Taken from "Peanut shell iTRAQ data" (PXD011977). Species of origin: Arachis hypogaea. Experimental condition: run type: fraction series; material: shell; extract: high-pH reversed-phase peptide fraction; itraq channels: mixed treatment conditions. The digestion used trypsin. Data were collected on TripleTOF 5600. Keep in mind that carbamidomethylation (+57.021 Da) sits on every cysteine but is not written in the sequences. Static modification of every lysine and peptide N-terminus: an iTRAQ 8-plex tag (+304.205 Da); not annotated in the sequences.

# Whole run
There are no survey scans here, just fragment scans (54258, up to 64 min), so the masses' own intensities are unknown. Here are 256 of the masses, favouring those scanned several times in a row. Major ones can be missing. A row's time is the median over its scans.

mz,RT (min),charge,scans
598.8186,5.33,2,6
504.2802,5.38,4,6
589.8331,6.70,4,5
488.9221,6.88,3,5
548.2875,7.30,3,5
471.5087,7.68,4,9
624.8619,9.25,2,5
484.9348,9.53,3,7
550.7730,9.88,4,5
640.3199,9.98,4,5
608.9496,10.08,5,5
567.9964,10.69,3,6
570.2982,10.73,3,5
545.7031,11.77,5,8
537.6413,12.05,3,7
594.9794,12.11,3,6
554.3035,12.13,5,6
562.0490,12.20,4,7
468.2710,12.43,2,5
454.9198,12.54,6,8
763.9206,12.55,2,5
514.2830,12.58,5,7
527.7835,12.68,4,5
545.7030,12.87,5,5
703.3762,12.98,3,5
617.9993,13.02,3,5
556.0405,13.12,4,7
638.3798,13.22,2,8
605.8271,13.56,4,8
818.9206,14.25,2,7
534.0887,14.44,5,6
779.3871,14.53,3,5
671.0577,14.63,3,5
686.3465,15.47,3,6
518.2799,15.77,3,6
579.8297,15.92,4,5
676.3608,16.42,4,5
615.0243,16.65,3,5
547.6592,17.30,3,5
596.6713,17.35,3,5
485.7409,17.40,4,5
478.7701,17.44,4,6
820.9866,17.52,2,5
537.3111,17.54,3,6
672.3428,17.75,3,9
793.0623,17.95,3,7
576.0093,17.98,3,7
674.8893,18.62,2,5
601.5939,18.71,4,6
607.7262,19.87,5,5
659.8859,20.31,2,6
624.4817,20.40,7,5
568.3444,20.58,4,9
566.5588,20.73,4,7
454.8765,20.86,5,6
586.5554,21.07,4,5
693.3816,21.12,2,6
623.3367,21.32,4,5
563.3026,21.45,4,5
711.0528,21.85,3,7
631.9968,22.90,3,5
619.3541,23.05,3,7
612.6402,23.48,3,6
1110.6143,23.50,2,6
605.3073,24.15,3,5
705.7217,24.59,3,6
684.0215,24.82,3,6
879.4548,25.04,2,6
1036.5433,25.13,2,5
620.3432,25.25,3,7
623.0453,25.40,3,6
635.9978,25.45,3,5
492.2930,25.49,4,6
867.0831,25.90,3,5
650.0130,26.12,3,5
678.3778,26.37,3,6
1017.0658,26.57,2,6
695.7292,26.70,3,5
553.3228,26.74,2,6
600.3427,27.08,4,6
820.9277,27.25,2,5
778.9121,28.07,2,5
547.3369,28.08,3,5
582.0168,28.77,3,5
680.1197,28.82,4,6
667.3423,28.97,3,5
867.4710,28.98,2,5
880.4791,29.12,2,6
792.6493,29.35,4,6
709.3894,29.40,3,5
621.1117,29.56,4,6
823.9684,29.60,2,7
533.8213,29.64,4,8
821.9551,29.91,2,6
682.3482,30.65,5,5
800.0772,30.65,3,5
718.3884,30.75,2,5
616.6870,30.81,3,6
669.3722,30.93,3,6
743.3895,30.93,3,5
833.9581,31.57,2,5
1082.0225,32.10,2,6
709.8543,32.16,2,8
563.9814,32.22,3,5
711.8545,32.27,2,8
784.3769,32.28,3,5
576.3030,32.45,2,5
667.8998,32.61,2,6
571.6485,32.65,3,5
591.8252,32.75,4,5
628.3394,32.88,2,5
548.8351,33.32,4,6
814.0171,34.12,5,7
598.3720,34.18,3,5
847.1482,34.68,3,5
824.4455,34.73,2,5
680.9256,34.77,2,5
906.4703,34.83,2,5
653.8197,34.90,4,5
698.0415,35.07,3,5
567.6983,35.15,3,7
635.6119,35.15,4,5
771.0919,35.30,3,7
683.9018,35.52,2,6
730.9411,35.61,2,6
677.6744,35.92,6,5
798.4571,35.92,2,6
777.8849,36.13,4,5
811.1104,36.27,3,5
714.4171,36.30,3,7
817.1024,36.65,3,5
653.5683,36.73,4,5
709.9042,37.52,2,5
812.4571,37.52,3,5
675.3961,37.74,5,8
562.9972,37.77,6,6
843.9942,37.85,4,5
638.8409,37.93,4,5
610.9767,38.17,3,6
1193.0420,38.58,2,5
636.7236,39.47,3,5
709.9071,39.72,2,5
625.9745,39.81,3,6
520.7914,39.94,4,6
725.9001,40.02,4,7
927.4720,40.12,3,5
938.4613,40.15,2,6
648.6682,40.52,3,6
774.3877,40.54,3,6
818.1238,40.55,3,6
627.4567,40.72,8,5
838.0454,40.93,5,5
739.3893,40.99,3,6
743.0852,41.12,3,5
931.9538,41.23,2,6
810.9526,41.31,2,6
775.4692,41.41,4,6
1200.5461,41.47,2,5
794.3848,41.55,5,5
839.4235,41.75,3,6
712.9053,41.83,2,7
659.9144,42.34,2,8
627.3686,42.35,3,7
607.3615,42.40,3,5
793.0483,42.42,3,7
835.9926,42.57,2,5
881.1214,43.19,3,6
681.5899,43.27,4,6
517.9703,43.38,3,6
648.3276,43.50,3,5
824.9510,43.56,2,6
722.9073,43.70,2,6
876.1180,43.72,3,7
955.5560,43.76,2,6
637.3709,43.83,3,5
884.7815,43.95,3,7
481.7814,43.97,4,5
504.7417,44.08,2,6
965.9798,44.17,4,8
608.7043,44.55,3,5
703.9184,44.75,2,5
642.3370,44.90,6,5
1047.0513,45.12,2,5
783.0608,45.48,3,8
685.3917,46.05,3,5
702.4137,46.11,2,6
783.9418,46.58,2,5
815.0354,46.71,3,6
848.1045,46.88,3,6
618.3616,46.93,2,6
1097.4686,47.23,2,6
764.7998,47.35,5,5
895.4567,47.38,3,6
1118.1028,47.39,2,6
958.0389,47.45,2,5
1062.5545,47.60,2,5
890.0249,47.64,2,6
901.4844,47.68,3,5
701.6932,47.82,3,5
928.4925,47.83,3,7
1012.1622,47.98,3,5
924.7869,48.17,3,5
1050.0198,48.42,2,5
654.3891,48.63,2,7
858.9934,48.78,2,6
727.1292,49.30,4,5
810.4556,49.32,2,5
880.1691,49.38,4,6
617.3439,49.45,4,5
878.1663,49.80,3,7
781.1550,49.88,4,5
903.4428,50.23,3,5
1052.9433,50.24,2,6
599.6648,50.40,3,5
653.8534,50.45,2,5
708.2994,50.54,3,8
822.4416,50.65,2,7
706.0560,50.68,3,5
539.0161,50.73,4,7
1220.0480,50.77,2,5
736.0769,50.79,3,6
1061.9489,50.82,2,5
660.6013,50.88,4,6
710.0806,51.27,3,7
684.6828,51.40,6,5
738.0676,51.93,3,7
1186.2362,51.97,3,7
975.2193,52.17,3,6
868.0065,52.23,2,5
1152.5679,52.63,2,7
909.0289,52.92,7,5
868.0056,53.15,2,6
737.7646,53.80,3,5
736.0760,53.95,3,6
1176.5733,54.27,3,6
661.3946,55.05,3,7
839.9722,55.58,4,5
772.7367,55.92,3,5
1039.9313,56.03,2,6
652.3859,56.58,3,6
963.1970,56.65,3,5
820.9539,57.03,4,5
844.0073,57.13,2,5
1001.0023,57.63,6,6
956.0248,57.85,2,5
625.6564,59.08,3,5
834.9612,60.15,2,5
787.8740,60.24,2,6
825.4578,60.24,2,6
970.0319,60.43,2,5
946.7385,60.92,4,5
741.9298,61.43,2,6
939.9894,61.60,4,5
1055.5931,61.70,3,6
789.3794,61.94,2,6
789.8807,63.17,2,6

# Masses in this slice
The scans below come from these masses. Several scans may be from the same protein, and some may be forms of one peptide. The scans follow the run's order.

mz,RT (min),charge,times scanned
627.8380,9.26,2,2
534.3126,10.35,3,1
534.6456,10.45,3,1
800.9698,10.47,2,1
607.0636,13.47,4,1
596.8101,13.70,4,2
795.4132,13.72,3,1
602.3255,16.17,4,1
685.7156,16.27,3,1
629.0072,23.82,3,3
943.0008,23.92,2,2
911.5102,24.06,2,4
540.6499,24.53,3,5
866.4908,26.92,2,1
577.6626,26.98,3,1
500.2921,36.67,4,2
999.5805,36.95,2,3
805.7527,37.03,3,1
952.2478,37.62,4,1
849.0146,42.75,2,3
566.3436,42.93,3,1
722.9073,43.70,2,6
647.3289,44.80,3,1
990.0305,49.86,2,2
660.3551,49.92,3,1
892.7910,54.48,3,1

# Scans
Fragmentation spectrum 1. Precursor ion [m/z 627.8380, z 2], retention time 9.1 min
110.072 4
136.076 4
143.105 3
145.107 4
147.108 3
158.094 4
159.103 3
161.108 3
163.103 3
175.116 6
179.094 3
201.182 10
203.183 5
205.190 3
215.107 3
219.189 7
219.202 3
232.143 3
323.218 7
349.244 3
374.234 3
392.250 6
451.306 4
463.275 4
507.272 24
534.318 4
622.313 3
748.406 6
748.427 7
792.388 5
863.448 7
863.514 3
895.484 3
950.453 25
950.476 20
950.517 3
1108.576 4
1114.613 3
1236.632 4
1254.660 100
Peak identities: 175.116 [y1], 232.143 [y2], 507.272 [y4], 792.388 [y7], 863.448 [y8], 392.250 [b1], 463.275 [b2], 534.318 [b3], 748.406 [b5], 895.484 [b6], 158.094 [y1-NH3]
Interpretation: SAAVDFQGR
How sure: 99%
Runners-up: n/a

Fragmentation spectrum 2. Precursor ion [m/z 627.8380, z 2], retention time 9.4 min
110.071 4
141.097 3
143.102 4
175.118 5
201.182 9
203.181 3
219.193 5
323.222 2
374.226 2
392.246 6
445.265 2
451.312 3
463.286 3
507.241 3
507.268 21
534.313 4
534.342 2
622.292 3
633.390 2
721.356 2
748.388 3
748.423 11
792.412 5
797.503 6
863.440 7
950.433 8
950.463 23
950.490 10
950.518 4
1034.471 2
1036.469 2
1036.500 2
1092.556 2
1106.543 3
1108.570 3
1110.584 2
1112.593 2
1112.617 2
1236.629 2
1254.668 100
The same precursor as scan 1 and at about the same time. Recurring here: that scan's b1, b2, b3, b5, y1, y4 and y8.
Peak identities: 175.118 [y1], 507.268 [y4], 622.292 [y5], 721.356 [y6], 792.412 [y7], 863.440 [y8], 392.246 [b1], 463.286 [b2], 534.313 [b3], 633.390 [b4], 748.423 [b5], 445.265 [b2-H2O]
Interpretation: SAAVDFQGR
How sure: 99%
Runners-up: n/a

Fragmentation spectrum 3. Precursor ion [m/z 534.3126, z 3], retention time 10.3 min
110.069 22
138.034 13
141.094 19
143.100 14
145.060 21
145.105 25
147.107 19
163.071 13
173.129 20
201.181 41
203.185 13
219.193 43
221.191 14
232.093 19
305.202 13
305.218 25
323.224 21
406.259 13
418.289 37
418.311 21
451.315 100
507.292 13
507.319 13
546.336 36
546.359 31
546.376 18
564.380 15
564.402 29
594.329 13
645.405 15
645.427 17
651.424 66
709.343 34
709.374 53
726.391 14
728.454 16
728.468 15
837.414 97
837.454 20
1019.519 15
Peak identities: 451.315 [y1], 564.402 [y2], 651.424 [y3], 406.259 [b1], 594.329 [b3], 709.374 [b4], 837.414 [b5], 1019.519 [b7-H2O]
Interpretation: TTSDQISIK
How sure: 99%
Runners-up: n/a

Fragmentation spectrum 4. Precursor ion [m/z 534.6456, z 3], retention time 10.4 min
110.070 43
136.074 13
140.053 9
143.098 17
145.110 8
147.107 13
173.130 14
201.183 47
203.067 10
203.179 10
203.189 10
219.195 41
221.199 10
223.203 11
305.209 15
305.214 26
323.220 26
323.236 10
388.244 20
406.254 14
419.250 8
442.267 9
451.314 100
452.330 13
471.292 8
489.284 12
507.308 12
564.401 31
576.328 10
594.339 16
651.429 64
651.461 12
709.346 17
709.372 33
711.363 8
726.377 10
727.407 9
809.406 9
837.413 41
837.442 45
Peak identities: 451.314 [y1], 564.401 [y2], 651.429 [y3], 406.254 [b1], 507.308 [b2], 594.339 [b3], 709.372 [b4], 837.413 [b5], 576.328 [b3-H2O], 442.267 [internal-QISI], 305.209 [tag ion]
Interpretation: TTSDQISIK picked at isotope +1
How sure: 95%
Runners-up: n/a

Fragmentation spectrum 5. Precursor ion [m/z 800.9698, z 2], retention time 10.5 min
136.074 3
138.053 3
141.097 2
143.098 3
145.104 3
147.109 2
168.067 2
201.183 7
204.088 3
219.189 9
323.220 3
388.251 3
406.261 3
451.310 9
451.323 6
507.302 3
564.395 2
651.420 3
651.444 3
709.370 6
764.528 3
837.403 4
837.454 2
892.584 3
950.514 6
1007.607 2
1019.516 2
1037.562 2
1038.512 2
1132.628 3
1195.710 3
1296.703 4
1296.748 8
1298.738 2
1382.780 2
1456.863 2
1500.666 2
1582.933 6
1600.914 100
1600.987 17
Same neutral mass as scan 3, in a different charge state and at about the same time. Recurring here: that scan's b1, b4, y1 and y2.
Peak identities: 451.323 [y1], 564.395 [y2], 651.444 [y3], 764.528 [y4], 892.584 [y5], 1007.607 [y6], 406.261 [b1], 507.302 [b2], 709.370 [b4], 950.514 [b6], 1037.562 [b7], 1019.516 [b7-H2O], 1132.628 [b8-H2O]
Interpretation: TTSDQISIK
How sure: 99%
Runners-up: n/a

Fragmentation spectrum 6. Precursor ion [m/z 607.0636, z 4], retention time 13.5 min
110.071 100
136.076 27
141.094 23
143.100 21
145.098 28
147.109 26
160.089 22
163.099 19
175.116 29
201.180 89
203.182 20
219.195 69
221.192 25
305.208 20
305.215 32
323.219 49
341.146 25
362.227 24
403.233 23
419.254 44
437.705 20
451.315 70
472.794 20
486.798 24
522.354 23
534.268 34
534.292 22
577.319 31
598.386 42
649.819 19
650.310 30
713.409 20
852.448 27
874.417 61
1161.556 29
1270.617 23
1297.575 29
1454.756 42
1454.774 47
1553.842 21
Peak identities: 451.315 [y1], 598.386 [y2], 713.409 [y3], 362.227 [b1], 419.254 [b2], 577.319 [b4], 852.448 [b7], 1161.556 [b10], 649.819 [b11 2+], 110.071 [immonium H]
Interpretation: GGTGFAGHGDHLEATDFK
How sure: 99%
Runners-up: n/a

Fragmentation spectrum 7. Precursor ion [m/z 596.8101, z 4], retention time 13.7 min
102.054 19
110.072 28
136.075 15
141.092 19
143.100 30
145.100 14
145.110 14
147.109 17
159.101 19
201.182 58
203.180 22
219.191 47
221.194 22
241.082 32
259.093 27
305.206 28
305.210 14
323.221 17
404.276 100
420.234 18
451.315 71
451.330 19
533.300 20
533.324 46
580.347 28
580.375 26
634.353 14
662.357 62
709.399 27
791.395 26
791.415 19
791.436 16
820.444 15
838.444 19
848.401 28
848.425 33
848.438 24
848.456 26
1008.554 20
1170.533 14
Peak identities: 451.315 [y1], 580.347 [y2], 709.399 [y3], 838.444 [y4], 1008.554 [y6], 404.276 [b1], 533.324 [b2], 662.357 [b3], 791.415 [b4], 848.425 [b5], 820.444 [y4-H2O], 102.054 [immonium E], 305.210 [tag ion]
Interpretation: VEEEGPSSSAVAVEEEK
How sure: 99%
Runners-up: n/a

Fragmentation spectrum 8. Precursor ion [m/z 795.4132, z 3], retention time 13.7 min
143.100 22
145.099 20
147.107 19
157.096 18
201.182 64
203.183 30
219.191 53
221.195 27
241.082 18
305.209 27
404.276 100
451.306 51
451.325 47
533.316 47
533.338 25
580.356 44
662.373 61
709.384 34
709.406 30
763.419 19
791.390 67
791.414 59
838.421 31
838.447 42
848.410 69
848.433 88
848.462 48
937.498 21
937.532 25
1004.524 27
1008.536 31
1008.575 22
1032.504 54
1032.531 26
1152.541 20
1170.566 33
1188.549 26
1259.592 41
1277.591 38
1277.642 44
Same neutral mass as scan 7, at another charge and at about the same time. The peaks in common include that scan's b3, b4, b5, y1, y2, y3, y4 and y6.
Peak identities: 451.325 [y1], 580.356 [y2], 709.406 [y3], 838.447 [y4], 937.498 [y5], 1008.536 [y6], 404.276 [b1], 533.316 [b2], 662.373 [b3], 791.414 [b4], 848.433 [b5], 1032.504 [b7], 1277.642 [b10], 1188.549 [b9-H2O], 1259.592 [b10-H2O], 763.419 [a4], 1004.524 [a7]
Interpretation: VEEEGPSSSAVAVEEEK
How sure: 99%
Runners-up: n/a

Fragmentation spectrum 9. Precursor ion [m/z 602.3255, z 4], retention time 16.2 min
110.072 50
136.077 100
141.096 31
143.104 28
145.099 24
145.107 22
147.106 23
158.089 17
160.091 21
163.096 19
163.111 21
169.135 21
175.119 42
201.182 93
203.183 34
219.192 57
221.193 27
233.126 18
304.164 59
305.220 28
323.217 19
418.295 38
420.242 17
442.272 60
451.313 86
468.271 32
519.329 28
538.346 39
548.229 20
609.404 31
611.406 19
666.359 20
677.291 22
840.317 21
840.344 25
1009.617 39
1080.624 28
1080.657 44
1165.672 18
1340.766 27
Peak identities: 175.119 [y1], 304.164 [y2], 548.229 [y4], 840.344 [y6], 1009.617 [b4], 1080.657 [b5], 1340.766 [b7], 158.089 [y1-NH3], 136.077 [immonium Y]
Interpretation: KGSQAPYLIYEEDER
How sure: 99%
Runners-up: n/a

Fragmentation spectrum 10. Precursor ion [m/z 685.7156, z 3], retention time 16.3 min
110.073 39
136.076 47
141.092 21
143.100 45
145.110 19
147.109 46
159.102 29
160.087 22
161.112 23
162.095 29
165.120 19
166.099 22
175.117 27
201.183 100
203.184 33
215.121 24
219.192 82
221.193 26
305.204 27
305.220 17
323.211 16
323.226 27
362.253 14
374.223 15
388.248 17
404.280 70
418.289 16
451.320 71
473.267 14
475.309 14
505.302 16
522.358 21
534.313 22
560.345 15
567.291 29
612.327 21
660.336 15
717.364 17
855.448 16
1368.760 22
Peak identities: 451.320 [y1], 522.358 [y2], 404.280 [b1]
Interpretation: VVGEQQMSADAIAK
How sure: 60%
Runners-up: n/a

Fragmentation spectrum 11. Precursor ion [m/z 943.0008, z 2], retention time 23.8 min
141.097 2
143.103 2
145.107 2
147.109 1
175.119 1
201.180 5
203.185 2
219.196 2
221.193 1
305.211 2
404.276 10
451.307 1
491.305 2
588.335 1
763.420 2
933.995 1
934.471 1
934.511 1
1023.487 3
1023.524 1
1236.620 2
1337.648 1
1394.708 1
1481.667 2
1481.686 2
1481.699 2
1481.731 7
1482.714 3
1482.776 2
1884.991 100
Peak identities: 175.119 [y1], 588.335 [y5], 1023.487 [y10], 1236.620 [y12], 1337.648 [y13], 1394.708 [y14], 1481.699 [y15], 404.276 [b1], 491.305 [b2], 763.420 [b5], 933.995 [parent-H2O 2+], 934.471 [parent-NH3 2+], 305.211 [tag ion], 1482.714 [y15 isotope]
Interpretation: VSGTNVGGGTYWGLGR
How sure: 99%
Runners-up: n/a

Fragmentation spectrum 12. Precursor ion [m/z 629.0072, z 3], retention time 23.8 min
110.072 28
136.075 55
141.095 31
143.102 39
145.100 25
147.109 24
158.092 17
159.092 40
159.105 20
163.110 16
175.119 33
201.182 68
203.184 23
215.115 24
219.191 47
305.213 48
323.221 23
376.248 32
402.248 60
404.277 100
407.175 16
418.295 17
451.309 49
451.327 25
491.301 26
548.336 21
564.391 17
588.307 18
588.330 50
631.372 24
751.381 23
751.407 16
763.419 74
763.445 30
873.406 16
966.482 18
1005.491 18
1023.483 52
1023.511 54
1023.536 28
Same neutral mass as scan 11, at another charge and at about the same time. Shared peaks include that scan's b1, b5, y1 and y5.
Peak identities: 175.119 [y1], 402.248 [y4], 588.330 [y5], 751.381 [y6], 966.482 [y9], 1023.511 [y10], 404.277 [b1], 548.336 [b3], 763.419 [b5], 158.092 [y1-NH3], 215.115 [y2-NH3], 1005.491 [y10-H2O], 631.372 [b4-H2O], 407.175 [internal-YWG], 136.075 [immonium Y], 159.092 [immonium W], 305.213 [tag ion]
Interpretation: VSGTNVGGGTYWGLGR
How sure: 90%
Runners-up: n/a

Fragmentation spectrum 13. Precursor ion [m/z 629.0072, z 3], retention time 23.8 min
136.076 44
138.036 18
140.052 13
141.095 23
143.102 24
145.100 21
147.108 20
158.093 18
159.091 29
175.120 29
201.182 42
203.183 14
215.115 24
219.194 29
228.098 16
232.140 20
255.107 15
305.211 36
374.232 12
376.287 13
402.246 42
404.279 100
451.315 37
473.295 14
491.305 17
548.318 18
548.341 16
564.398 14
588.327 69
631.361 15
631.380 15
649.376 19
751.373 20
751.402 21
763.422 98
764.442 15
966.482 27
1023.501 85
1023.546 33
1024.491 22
Same precursor as scan 12 and at about the same time. The peaks in common include scan 12's b1, b3, b5, y1, y4, y5, y9 and y10.
Peak identities: 175.120 [y1], 232.140 [y2], 402.246 [y4], 588.327 [y5], 751.402 [y6], 966.482 [y9], 1023.501 [y10], 404.279 [b1], 491.305 [b2], 548.341 [b3], 649.376 [b4], 763.422 [b5], 158.093 [y1-NH3], 215.115 [y2-NH3], 473.295 [b2-H2O], 631.380 [b4-H2O], 376.287 [a1], 136.076 [immonium Y], 159.091 [immonium W], 305.211 [tag ion]
Interpretation: VSGTNVGGGTYWGLGR
How sure: 90%
Runners-up: n/a

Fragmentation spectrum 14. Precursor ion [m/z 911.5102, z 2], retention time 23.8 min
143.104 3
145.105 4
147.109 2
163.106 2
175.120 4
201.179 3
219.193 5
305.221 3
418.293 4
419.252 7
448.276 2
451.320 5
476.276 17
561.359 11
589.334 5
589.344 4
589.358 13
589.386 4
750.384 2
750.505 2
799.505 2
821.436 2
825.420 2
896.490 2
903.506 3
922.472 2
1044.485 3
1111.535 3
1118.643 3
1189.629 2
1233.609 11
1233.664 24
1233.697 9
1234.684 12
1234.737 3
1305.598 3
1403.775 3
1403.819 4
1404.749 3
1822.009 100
Peak identities: 175.120 [y1], 750.384 [y7], 821.436 [y8], 922.472 [y9], 1233.664 [y12], 1403.775 [y14], 419.252 [b1], 476.276 [b2], 589.358 [b3], 799.505 [b5], 448.276 [a2], 561.359 [a3], 1822.009 [parent]
Interpretation: NGIPLTTAAAANFTR
How sure: 99%
Runners-up: n/a

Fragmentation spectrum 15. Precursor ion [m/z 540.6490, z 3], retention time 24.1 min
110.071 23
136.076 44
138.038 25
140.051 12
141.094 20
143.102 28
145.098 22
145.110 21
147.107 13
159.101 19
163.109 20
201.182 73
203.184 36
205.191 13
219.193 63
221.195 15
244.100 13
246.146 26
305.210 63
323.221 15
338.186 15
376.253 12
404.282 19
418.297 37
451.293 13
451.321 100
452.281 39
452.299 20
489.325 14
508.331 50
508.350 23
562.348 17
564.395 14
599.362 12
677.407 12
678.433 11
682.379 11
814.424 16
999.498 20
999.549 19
Peak identities: 451.321 [y1], 508.331 [y2], 678.433 [y4], 452.281 [b1], 682.379 [b3-H2O], 305.210 [tag ion]
Interpretation: FFTNAGGLGK
How sure: 90%
Runners-up: n/a

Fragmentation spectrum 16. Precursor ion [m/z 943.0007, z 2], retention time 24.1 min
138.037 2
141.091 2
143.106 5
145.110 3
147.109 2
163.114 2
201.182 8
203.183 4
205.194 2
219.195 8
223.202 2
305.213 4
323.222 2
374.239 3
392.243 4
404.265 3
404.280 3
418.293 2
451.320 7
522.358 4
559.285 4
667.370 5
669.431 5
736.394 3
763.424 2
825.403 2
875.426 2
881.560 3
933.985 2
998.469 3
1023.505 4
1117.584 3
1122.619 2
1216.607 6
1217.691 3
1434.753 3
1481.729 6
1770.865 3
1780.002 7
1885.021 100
The same precursor as scan 11 and at about the same time. Shared peaks include that scan's b1, b5, y10 and y15.
Peak identities: 1023.505 [y10], 1481.729 [y15], 404.280 [b1], 763.424 [b5], 1117.584 [b10-NH3], 933.985 [parent-H2O 2+], 305.213 [tag ion]
Interpretation: VSGTNVGGGTYWGLGR
How sure: 60%
Runners-up: n/a

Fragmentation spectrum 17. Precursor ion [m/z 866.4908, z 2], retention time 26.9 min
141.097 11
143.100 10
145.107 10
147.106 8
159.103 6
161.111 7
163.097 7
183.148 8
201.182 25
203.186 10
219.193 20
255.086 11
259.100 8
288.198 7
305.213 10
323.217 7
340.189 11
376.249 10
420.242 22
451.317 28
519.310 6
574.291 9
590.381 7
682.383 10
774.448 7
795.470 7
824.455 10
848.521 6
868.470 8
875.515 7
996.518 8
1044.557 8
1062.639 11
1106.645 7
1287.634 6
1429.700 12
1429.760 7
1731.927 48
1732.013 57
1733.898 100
Peak identities: 451.317 [y1], 420.242 [b1], 519.310 [b2], 682.383 [b3], 824.455 [b5], 305.213 [tag ion]
Interpretation: DVYAAIIDDK picked at isotope +1
How sure: 65%
Runners-up: n/a

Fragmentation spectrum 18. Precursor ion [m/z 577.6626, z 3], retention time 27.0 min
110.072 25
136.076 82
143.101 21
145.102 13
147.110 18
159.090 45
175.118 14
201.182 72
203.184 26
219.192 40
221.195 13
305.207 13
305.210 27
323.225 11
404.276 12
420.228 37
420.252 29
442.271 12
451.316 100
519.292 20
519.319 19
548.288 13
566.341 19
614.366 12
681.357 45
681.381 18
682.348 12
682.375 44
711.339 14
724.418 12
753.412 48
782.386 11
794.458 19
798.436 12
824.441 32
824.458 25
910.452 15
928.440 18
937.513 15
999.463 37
Peak identities: 451.316 [y1], 566.341 [y2], 681.381 [y3], 794.458 [y4], 682.375 [b3], 753.412 [b4], 824.441 [b5], 937.513 [b6], 136.076 [immonium Y], 305.210 [tag ion]
Interpretation: DVYAAIIDDK
How sure: 90%
Runners-up: n/a

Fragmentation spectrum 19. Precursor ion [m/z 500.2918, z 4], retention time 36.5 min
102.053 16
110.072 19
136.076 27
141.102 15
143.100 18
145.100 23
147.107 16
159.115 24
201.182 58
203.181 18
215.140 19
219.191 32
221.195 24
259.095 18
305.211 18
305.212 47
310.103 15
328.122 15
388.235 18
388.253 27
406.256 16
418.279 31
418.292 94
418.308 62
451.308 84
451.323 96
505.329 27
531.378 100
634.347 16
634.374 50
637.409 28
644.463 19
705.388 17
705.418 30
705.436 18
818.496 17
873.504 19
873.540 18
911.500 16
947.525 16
Peak identities: 451.323 [y1], 637.409 [y3], 418.279 [y5 2+], 406.256 [b1], 505.329 [b2], 634.374 [b3], 705.418 [b4], 818.496 [b5], 947.525 [b6], 305.212 [tag ion]
Interpretation: TVEAIEESVVSVK
How sure: 99%
Runners-up: n/a

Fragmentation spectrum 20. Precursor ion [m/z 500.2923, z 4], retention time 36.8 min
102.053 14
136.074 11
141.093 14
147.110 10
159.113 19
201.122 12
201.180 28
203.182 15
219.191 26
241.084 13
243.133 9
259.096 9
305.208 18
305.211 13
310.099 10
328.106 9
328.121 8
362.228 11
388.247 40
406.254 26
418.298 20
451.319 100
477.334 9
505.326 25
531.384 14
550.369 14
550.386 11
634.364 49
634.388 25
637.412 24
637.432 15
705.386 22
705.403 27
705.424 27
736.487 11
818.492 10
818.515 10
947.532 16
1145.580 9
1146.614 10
Same precursor as scan 19 and at about the same time. Shared peaks include scan 19's b1, b2, b3, b4, b5, b6, y1 and y3.
Peak identities: 451.319 [y1], 550.386 [y2], 637.412 [y3], 736.487 [y4], 406.254 [b1], 505.326 [b2], 634.364 [b3], 705.403 [b4], 818.492 [b5], 947.532 [b6], 818.515 [y5-NH3], 1145.580 [b8-H2O], 477.334 [a2], 243.133 [internal-IE], 305.211 [tag ion]
Interpretation: TVEAIEESVVSVK
How sure: 99%
Runners-up: n/a

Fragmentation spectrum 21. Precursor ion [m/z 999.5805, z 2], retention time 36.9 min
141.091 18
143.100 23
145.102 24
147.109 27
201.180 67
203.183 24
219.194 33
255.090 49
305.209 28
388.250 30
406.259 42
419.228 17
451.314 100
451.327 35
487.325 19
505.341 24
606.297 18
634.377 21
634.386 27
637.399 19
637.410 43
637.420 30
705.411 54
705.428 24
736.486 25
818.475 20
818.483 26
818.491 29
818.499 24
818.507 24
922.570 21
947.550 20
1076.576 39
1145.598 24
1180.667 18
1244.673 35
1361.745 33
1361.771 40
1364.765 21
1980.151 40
The same neutral mass as scan 20, in a different charge state and at about the same time. Shared peaks include scan 20's b1, b3, b4, b5, b6, y1, y3 and y4.
Peak identities: 451.314 [y1], 637.420 [y3], 736.486 [y4], 922.570 [y6], 1180.667 [y8], 406.259 [b1], 634.377 [b3], 705.411 [b4], 818.491 [b5], 947.550 [b6], 1076.576 [b7], 1361.745 [b10], 487.325 [b2-H2O], 1145.598 [b8-H2O], 1244.673 [b9-H2O]
Interpretation: TVEAIEESVVSVK
How sure: 99%
Runners-up: n/a

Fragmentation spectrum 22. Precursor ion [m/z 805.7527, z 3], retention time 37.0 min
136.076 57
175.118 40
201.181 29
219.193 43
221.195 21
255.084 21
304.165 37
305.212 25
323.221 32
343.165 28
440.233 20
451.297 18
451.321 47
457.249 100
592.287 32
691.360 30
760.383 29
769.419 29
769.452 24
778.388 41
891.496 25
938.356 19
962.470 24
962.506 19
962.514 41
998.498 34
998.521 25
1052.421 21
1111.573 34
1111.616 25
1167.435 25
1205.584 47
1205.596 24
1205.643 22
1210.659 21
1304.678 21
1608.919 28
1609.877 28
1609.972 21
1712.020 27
Peak identities: 175.118 [y1], 457.249 [y4], 769.419 [y7], 998.498 [y9], 1111.573 [y10], 1210.659 [y11], 592.287 [b3], 691.360 [b4], 778.388 [b5], 962.506 [b7], 1205.596 [b9], 1304.678 [b10], 440.233 [y4-NH3], 760.383 [b5-H2O], 305.212 [tag ion]
Interpretation: GDDVSIANEVLNDAQLPQGR
How sure: 99%
Runners-up: n/a

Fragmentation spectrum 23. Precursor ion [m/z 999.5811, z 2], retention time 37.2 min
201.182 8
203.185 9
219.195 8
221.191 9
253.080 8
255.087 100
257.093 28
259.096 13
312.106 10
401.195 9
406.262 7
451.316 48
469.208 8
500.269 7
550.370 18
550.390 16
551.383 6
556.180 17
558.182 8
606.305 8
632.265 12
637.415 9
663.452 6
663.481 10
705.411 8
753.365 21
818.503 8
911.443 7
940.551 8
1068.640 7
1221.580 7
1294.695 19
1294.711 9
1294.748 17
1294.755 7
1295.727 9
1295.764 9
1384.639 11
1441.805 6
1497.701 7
Same precursor as scan 21 and at about the same time. Recurring here: that scan's b1, b4, b5, y1 and y3.
Peak identities: 451.316 [y1], 550.390 [y2], 637.415 [y3], 406.262 [b1], 705.411 [b4], 818.503 [b5]
Interpretation: TVEAIEESVVSVK
How sure: 99%
Runners-up: n/a

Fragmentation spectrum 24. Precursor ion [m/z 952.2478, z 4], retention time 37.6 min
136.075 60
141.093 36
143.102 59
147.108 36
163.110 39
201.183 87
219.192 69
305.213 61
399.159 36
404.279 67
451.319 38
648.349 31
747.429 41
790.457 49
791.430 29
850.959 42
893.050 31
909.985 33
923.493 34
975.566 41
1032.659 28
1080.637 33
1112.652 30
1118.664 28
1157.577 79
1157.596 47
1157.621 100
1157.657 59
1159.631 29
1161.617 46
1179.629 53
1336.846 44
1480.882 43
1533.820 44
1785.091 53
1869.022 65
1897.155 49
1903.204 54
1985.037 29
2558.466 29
Peak identities: 451.319 [y1], 1157.621 [y8], 1179.629 [b8], 1161.617 [b8-H2O], 648.349 [a3], 136.075 [immonium Y], 305.213 [tag ion]
Interpretation: QNEFVGSLLGQGANVPNASQYAVPSTGSNYK
How sure: 60%
Runners-up: n/a

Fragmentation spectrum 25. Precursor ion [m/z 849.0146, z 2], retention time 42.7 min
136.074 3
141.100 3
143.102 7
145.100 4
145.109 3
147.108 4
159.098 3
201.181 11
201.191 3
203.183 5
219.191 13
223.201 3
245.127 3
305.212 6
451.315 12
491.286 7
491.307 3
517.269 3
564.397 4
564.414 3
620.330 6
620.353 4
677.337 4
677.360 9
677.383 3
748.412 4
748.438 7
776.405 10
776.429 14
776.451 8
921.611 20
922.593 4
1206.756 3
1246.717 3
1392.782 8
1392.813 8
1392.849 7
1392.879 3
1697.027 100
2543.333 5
Peak identities: 451.315 [y1], 564.397 [y2], 921.611 [y5], 1206.756 [y8], 491.286 [b1], 620.330 [b2], 677.360 [b3], 776.429 [b4], 1246.717 [b8], 1697.027 [parent], 305.212 [tag ion]
Interpretation: WEGVPFILK
How sure: 65%
Runners-up: WEGVPFIIK (35%)

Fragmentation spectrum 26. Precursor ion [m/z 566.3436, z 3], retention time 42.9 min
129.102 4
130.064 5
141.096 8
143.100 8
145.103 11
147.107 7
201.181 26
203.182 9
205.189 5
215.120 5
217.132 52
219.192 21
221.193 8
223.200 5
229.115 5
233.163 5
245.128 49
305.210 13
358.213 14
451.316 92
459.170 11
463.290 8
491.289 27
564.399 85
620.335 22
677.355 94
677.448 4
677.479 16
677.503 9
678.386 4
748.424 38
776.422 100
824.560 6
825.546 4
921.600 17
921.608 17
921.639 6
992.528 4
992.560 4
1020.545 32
Peak identities: 451.316 [y1], 564.399 [y2], 677.479 [y3], 824.560 [y4], 921.608 [y5], 491.289 [b1], 620.335 [b2], 677.355 [b3], 776.422 [b4], 1020.545 [b6], 463.290 [a1], 748.424 [a4], 217.132 [internal-PF-CO], 245.128 [internal-PF], 358.213 [internal-PFI], 305.210 [tag ion]
Interpretation: WEGVPFILK
How sure: 65%
Runners-up: WEGVPFIIK (35%)

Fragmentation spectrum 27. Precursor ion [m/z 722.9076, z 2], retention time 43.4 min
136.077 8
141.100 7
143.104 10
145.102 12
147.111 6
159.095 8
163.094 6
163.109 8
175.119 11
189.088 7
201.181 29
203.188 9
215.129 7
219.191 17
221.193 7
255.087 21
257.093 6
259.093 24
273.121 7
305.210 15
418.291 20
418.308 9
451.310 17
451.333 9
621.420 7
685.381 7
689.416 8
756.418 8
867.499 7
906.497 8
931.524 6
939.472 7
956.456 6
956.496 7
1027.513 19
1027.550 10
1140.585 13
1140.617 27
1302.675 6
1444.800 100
Peak identities: 175.119 [y1], 756.418 [y6], 956.496 [y8], 1027.513 [y9], 418.291 [b1], 689.416 [b4], 939.472 [y8-NH3], 136.077 [immonium Y]
Interpretation: LAAEAYSIFR
How sure: 90%
Runners-up: n/a

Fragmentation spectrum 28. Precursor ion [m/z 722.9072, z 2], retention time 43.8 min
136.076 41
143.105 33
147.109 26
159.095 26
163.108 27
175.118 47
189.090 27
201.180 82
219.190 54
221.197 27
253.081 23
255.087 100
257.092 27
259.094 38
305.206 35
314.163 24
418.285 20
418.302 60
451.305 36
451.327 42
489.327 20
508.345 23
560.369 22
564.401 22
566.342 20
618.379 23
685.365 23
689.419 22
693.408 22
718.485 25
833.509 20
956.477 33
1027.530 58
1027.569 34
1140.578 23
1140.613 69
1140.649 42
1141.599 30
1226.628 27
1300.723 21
Same precursor as scan 27 and at about the same time. Shared peaks include that scan's b1, b4, y1, y8 and y9.
Peak identities: 175.118 [y1], 685.365 [y5], 956.477 [y8], 1027.530 [y9], 418.302 [b1], 489.327 [b2], 560.369 [b3], 689.419 [b4], 136.076 [immonium Y]
Interpretation: LAAEAYSIFR
How sure: 99%
Runners-up: n/a

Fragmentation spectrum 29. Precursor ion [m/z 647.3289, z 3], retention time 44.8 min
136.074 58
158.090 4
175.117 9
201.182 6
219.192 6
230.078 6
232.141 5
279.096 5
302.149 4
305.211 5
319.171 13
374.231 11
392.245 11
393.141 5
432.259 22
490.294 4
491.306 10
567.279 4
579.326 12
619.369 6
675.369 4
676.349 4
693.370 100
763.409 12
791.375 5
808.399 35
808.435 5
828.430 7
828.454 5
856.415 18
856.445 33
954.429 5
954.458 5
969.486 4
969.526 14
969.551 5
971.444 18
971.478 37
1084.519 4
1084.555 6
Peak identities: 175.117 [y1], 232.141 [y2], 319.171 [y3], 432.259 [y4], 579.326 [y5], 808.399 [y7], 971.444 [y8], 1084.555 [y9], 392.245 [b1], 491.306 [b2], 693.370 [b4], 856.445 [b5], 969.526 [b6], 158.090 [y1-NH3], 302.149 [y3-NH3], 676.349 [y6-H2O], 791.375 [y7-NH3], 954.429 [y8-NH3], 675.369 [b4-H2O], 230.078 [internal-NN[+0.9840]], 279.096 [internal-DY], 393.141 [internal-YNN[+0.9840]], 136.074 [immonium Y], 305.211 [tag ion]
Interpretation: SVSDYLYNN[+0.9840]FLSGR
How sure: 90%
Runners-up: SVSDYLYN[+0.9840]NFLSGR (10%)

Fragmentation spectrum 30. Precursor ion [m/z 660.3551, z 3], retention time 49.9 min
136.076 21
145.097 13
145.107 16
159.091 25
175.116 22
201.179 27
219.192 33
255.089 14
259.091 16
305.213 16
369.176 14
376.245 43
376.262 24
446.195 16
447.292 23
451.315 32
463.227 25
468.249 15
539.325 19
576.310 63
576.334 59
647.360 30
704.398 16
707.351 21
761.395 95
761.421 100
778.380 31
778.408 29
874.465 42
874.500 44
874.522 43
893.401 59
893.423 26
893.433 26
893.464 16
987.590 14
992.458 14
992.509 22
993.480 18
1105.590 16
Peak identities: 175.116 [y1], 463.227 [y4], 576.310 [y5], 707.351 [y6], 778.380 [y7], 893.423 [y8], 376.245 [b1], 447.292 [b2], 576.334 [b3], 647.360 [b4], 704.398 [b5], 761.421 [b6], 874.500 [b7], 987.590 [b8], 446.195 [y4-NH3], 305.213 [tag ion]
Interpretation: AAEAGGLLVDAMINSSR
How sure: 99%
Runners-up: n/a

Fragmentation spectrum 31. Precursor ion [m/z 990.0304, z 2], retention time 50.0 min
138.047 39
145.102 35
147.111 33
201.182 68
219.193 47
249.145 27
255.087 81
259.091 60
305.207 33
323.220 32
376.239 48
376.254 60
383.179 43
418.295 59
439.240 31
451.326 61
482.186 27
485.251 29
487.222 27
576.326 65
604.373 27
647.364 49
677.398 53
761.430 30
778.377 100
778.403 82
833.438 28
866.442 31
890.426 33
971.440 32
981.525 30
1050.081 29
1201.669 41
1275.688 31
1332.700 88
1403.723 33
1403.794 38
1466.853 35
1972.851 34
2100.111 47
The same neutral mass as scan 30, at another charge and at about the same time. Shared peaks include that scan's b1, b3, b4 and y7.
Peak identities: 778.377 [y7], 1275.688 [y12], 1332.700 [y13], 376.254 [b1], 576.326 [b3], 647.364 [b4], 1201.669 [b10], 1403.723 [b12], 981.525 [parent-NH3 2+]
Interpretation: AAEAGGLLVDAMINSSR
How sure: 90%
Runners-up: n/a

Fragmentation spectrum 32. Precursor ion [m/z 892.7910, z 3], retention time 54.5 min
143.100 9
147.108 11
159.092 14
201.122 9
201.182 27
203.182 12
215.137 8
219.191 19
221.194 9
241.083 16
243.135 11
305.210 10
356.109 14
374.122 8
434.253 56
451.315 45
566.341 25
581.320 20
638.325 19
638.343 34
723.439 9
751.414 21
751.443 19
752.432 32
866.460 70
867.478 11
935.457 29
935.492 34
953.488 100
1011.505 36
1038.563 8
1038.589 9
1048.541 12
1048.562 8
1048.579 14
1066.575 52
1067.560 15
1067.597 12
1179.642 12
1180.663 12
Peak identities: 451.315 [y1], 566.341 [y2], 752.432 [y3], 1011.505 [y6], 1048.541 [y16 2+], 434.253 [b1], 581.320 [b2], 638.343 [b3], 751.443 [b4], 866.460 [b5], 953.488 [b6], 1066.575 [b7], 1179.642 [b8], 935.492 [b6-H2O], 1048.562 [b7-H2O], 723.439 [a4], 201.122 [internal-SL], 215.137 [internal-IE-CO], 243.135 [internal-IE], 356.109 [internal-EED-H2O], 374.122 [internal-EED], 159.092 [immonium W]
Interpretation: EFGIDSLIEEDLGSDWDK
How sure: 99%
Runners-up: n/a

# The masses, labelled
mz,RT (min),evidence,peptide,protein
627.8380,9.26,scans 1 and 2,SAAVDFQGR,"phosphoglucomutase (alpha-D-glucose-1,6-bisphosphate-dependent) (A0A445BCX8)"
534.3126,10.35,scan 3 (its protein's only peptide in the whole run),TTSDQISIK,Pollen Ole e 1 allergen and extensin family protein (A0A445CTZ8) (rests on one peptide)
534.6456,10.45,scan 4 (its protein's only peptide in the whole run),TTSDQISIK picked at isotope +1,Pollen Ole e 1 allergen and extensin family protein (A0A445CTZ8) (rests on one peptide)
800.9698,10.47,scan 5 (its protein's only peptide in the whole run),TTSDQISIK,Pollen Ole e 1 allergen and extensin family protein (A0A445CTZ8) (rests on one peptide)
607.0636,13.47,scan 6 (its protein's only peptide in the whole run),GGTGFAGHGDHLEATDFK,RING-type domain-containing protein (A0A444WY25) (rests on one peptide)
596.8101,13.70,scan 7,VEEEGPSSSAVAVEEEK,Patellin-3 (A0A445E1H1)
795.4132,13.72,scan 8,VEEEGPSSSAVAVEEEK,Patellin-3 (A0A445E1H1)
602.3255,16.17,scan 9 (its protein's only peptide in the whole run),KGSQAPYLIYEEDER,Methyltransferase FkbM domain-containing protein (A0A445CC56) (rests on one peptide)
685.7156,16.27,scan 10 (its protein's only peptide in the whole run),VVGEQQMSADAIAK (uncertain),"Transcription factor 25 (A0A445ACU7), if the peptide is right (rests on one peptide)"
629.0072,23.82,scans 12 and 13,VSGTNVGGGTYWGLGR,Pantothenate kinase 2 (A0A444X7N7)
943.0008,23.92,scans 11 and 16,VSGTNVGGGTYWGLGR,Pantothenate kinase 2 (A0A444X7N7)
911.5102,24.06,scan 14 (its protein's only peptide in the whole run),NGIPLTTAAAANFTR,Proteasome subunit beta (A0A445A0P3) (rests on one peptide)
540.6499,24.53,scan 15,FFTNAGGLGK,"phosphoglucomutase (alpha-D-glucose-1,6-bisphosphate-dependent) (A0A445BCX8)"
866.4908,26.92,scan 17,DVYAAIIDDK picked at isotope +1 (uncertain),"alpha-amylase (A0A444ZUQ8), if the peptide is right"
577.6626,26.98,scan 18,DVYAAIIDDK,alpha-amylase (A0A444ZUQ8)
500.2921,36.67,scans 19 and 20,TVEAIEESVVSVK,Patellin-3 (A0A445E1H1)
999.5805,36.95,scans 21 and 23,TVEAIEESVVSVK,Patellin-3 (A0A445E1H1)
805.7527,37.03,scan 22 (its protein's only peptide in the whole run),GDDVSIANEVLNDAQLPQGR,Zinc finger CCCH domain-containing protein (A0A445CDX6) (rests on one peptide)
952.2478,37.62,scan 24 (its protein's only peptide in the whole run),QNEFVGSLLGQGANVPNASQYAVPSTGSNYK (uncertain),"ENTH domain-containing protein (A0A445BDI9), if the peptide is right (rests on one peptide)"
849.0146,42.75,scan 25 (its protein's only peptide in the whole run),WEGVPFILK (I or L uncertain),Glucose-6-phosphate 1-dehydrogenase (A0A445ALT1) (rests on one peptide)
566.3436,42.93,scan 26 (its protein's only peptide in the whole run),WEGVPFILK (I or L uncertain),Glucose-6-phosphate 1-dehydrogenase (A0A445ALT1) (rests on one peptide)
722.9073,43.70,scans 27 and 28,LAAEAYSIFR,alpha-amylase (A0A444ZUQ8)
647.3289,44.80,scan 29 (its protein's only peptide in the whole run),SVSDYLYNN[+0.9840]FLSGR (site uncertain),chitinase (A0A445BDJ4) (rests on one peptide)
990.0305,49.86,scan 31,AAEAGGLLVDAMINSSR,Pantothenate kinase 2 (A0A444X7N7)
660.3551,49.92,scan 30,AAEAGGLLVDAMINSSR,Pantothenate kinase 2 (A0A444X7N7)
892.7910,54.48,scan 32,EFGIDSLIEEDLGSDWDK,Patellin-3 (A0A445E1H1)

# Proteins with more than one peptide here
- Scans 1, 2 and 15: 2 peptides of phosphoglucomutase (alpha-D-glucose-1,6-bisphosphate-dependent) (Ahy_A09g041484, A0A445BCX8). These scans cover residues 229-238 and 378-386 of its 654 residues.
- Scans 7, 8, 19, 20, 21, 23 and 32: 3 peptides of Patellin-3 (Ahy_A03g015856, A0A445E1H1). These scans cover residues 237-266 and 326-343 of its 622 residues.
- Scans 11, 12, 13, 30 and 31: 2 peptides of Pantothenate kinase 2 (Ahy_B10g105304, A0A444X7N7). These scans cover residues 279-294 and 832-848 of its 942 residues. Scan 16 may belong here too.
- Scans 18, 27 and 28: 2 peptides of alpha-amylase (Ahy_B03g062616, A0A444ZUQ8). These scans cover residues 478-487 and 877-886 of its 920 residues. Scan 17 may belong here too.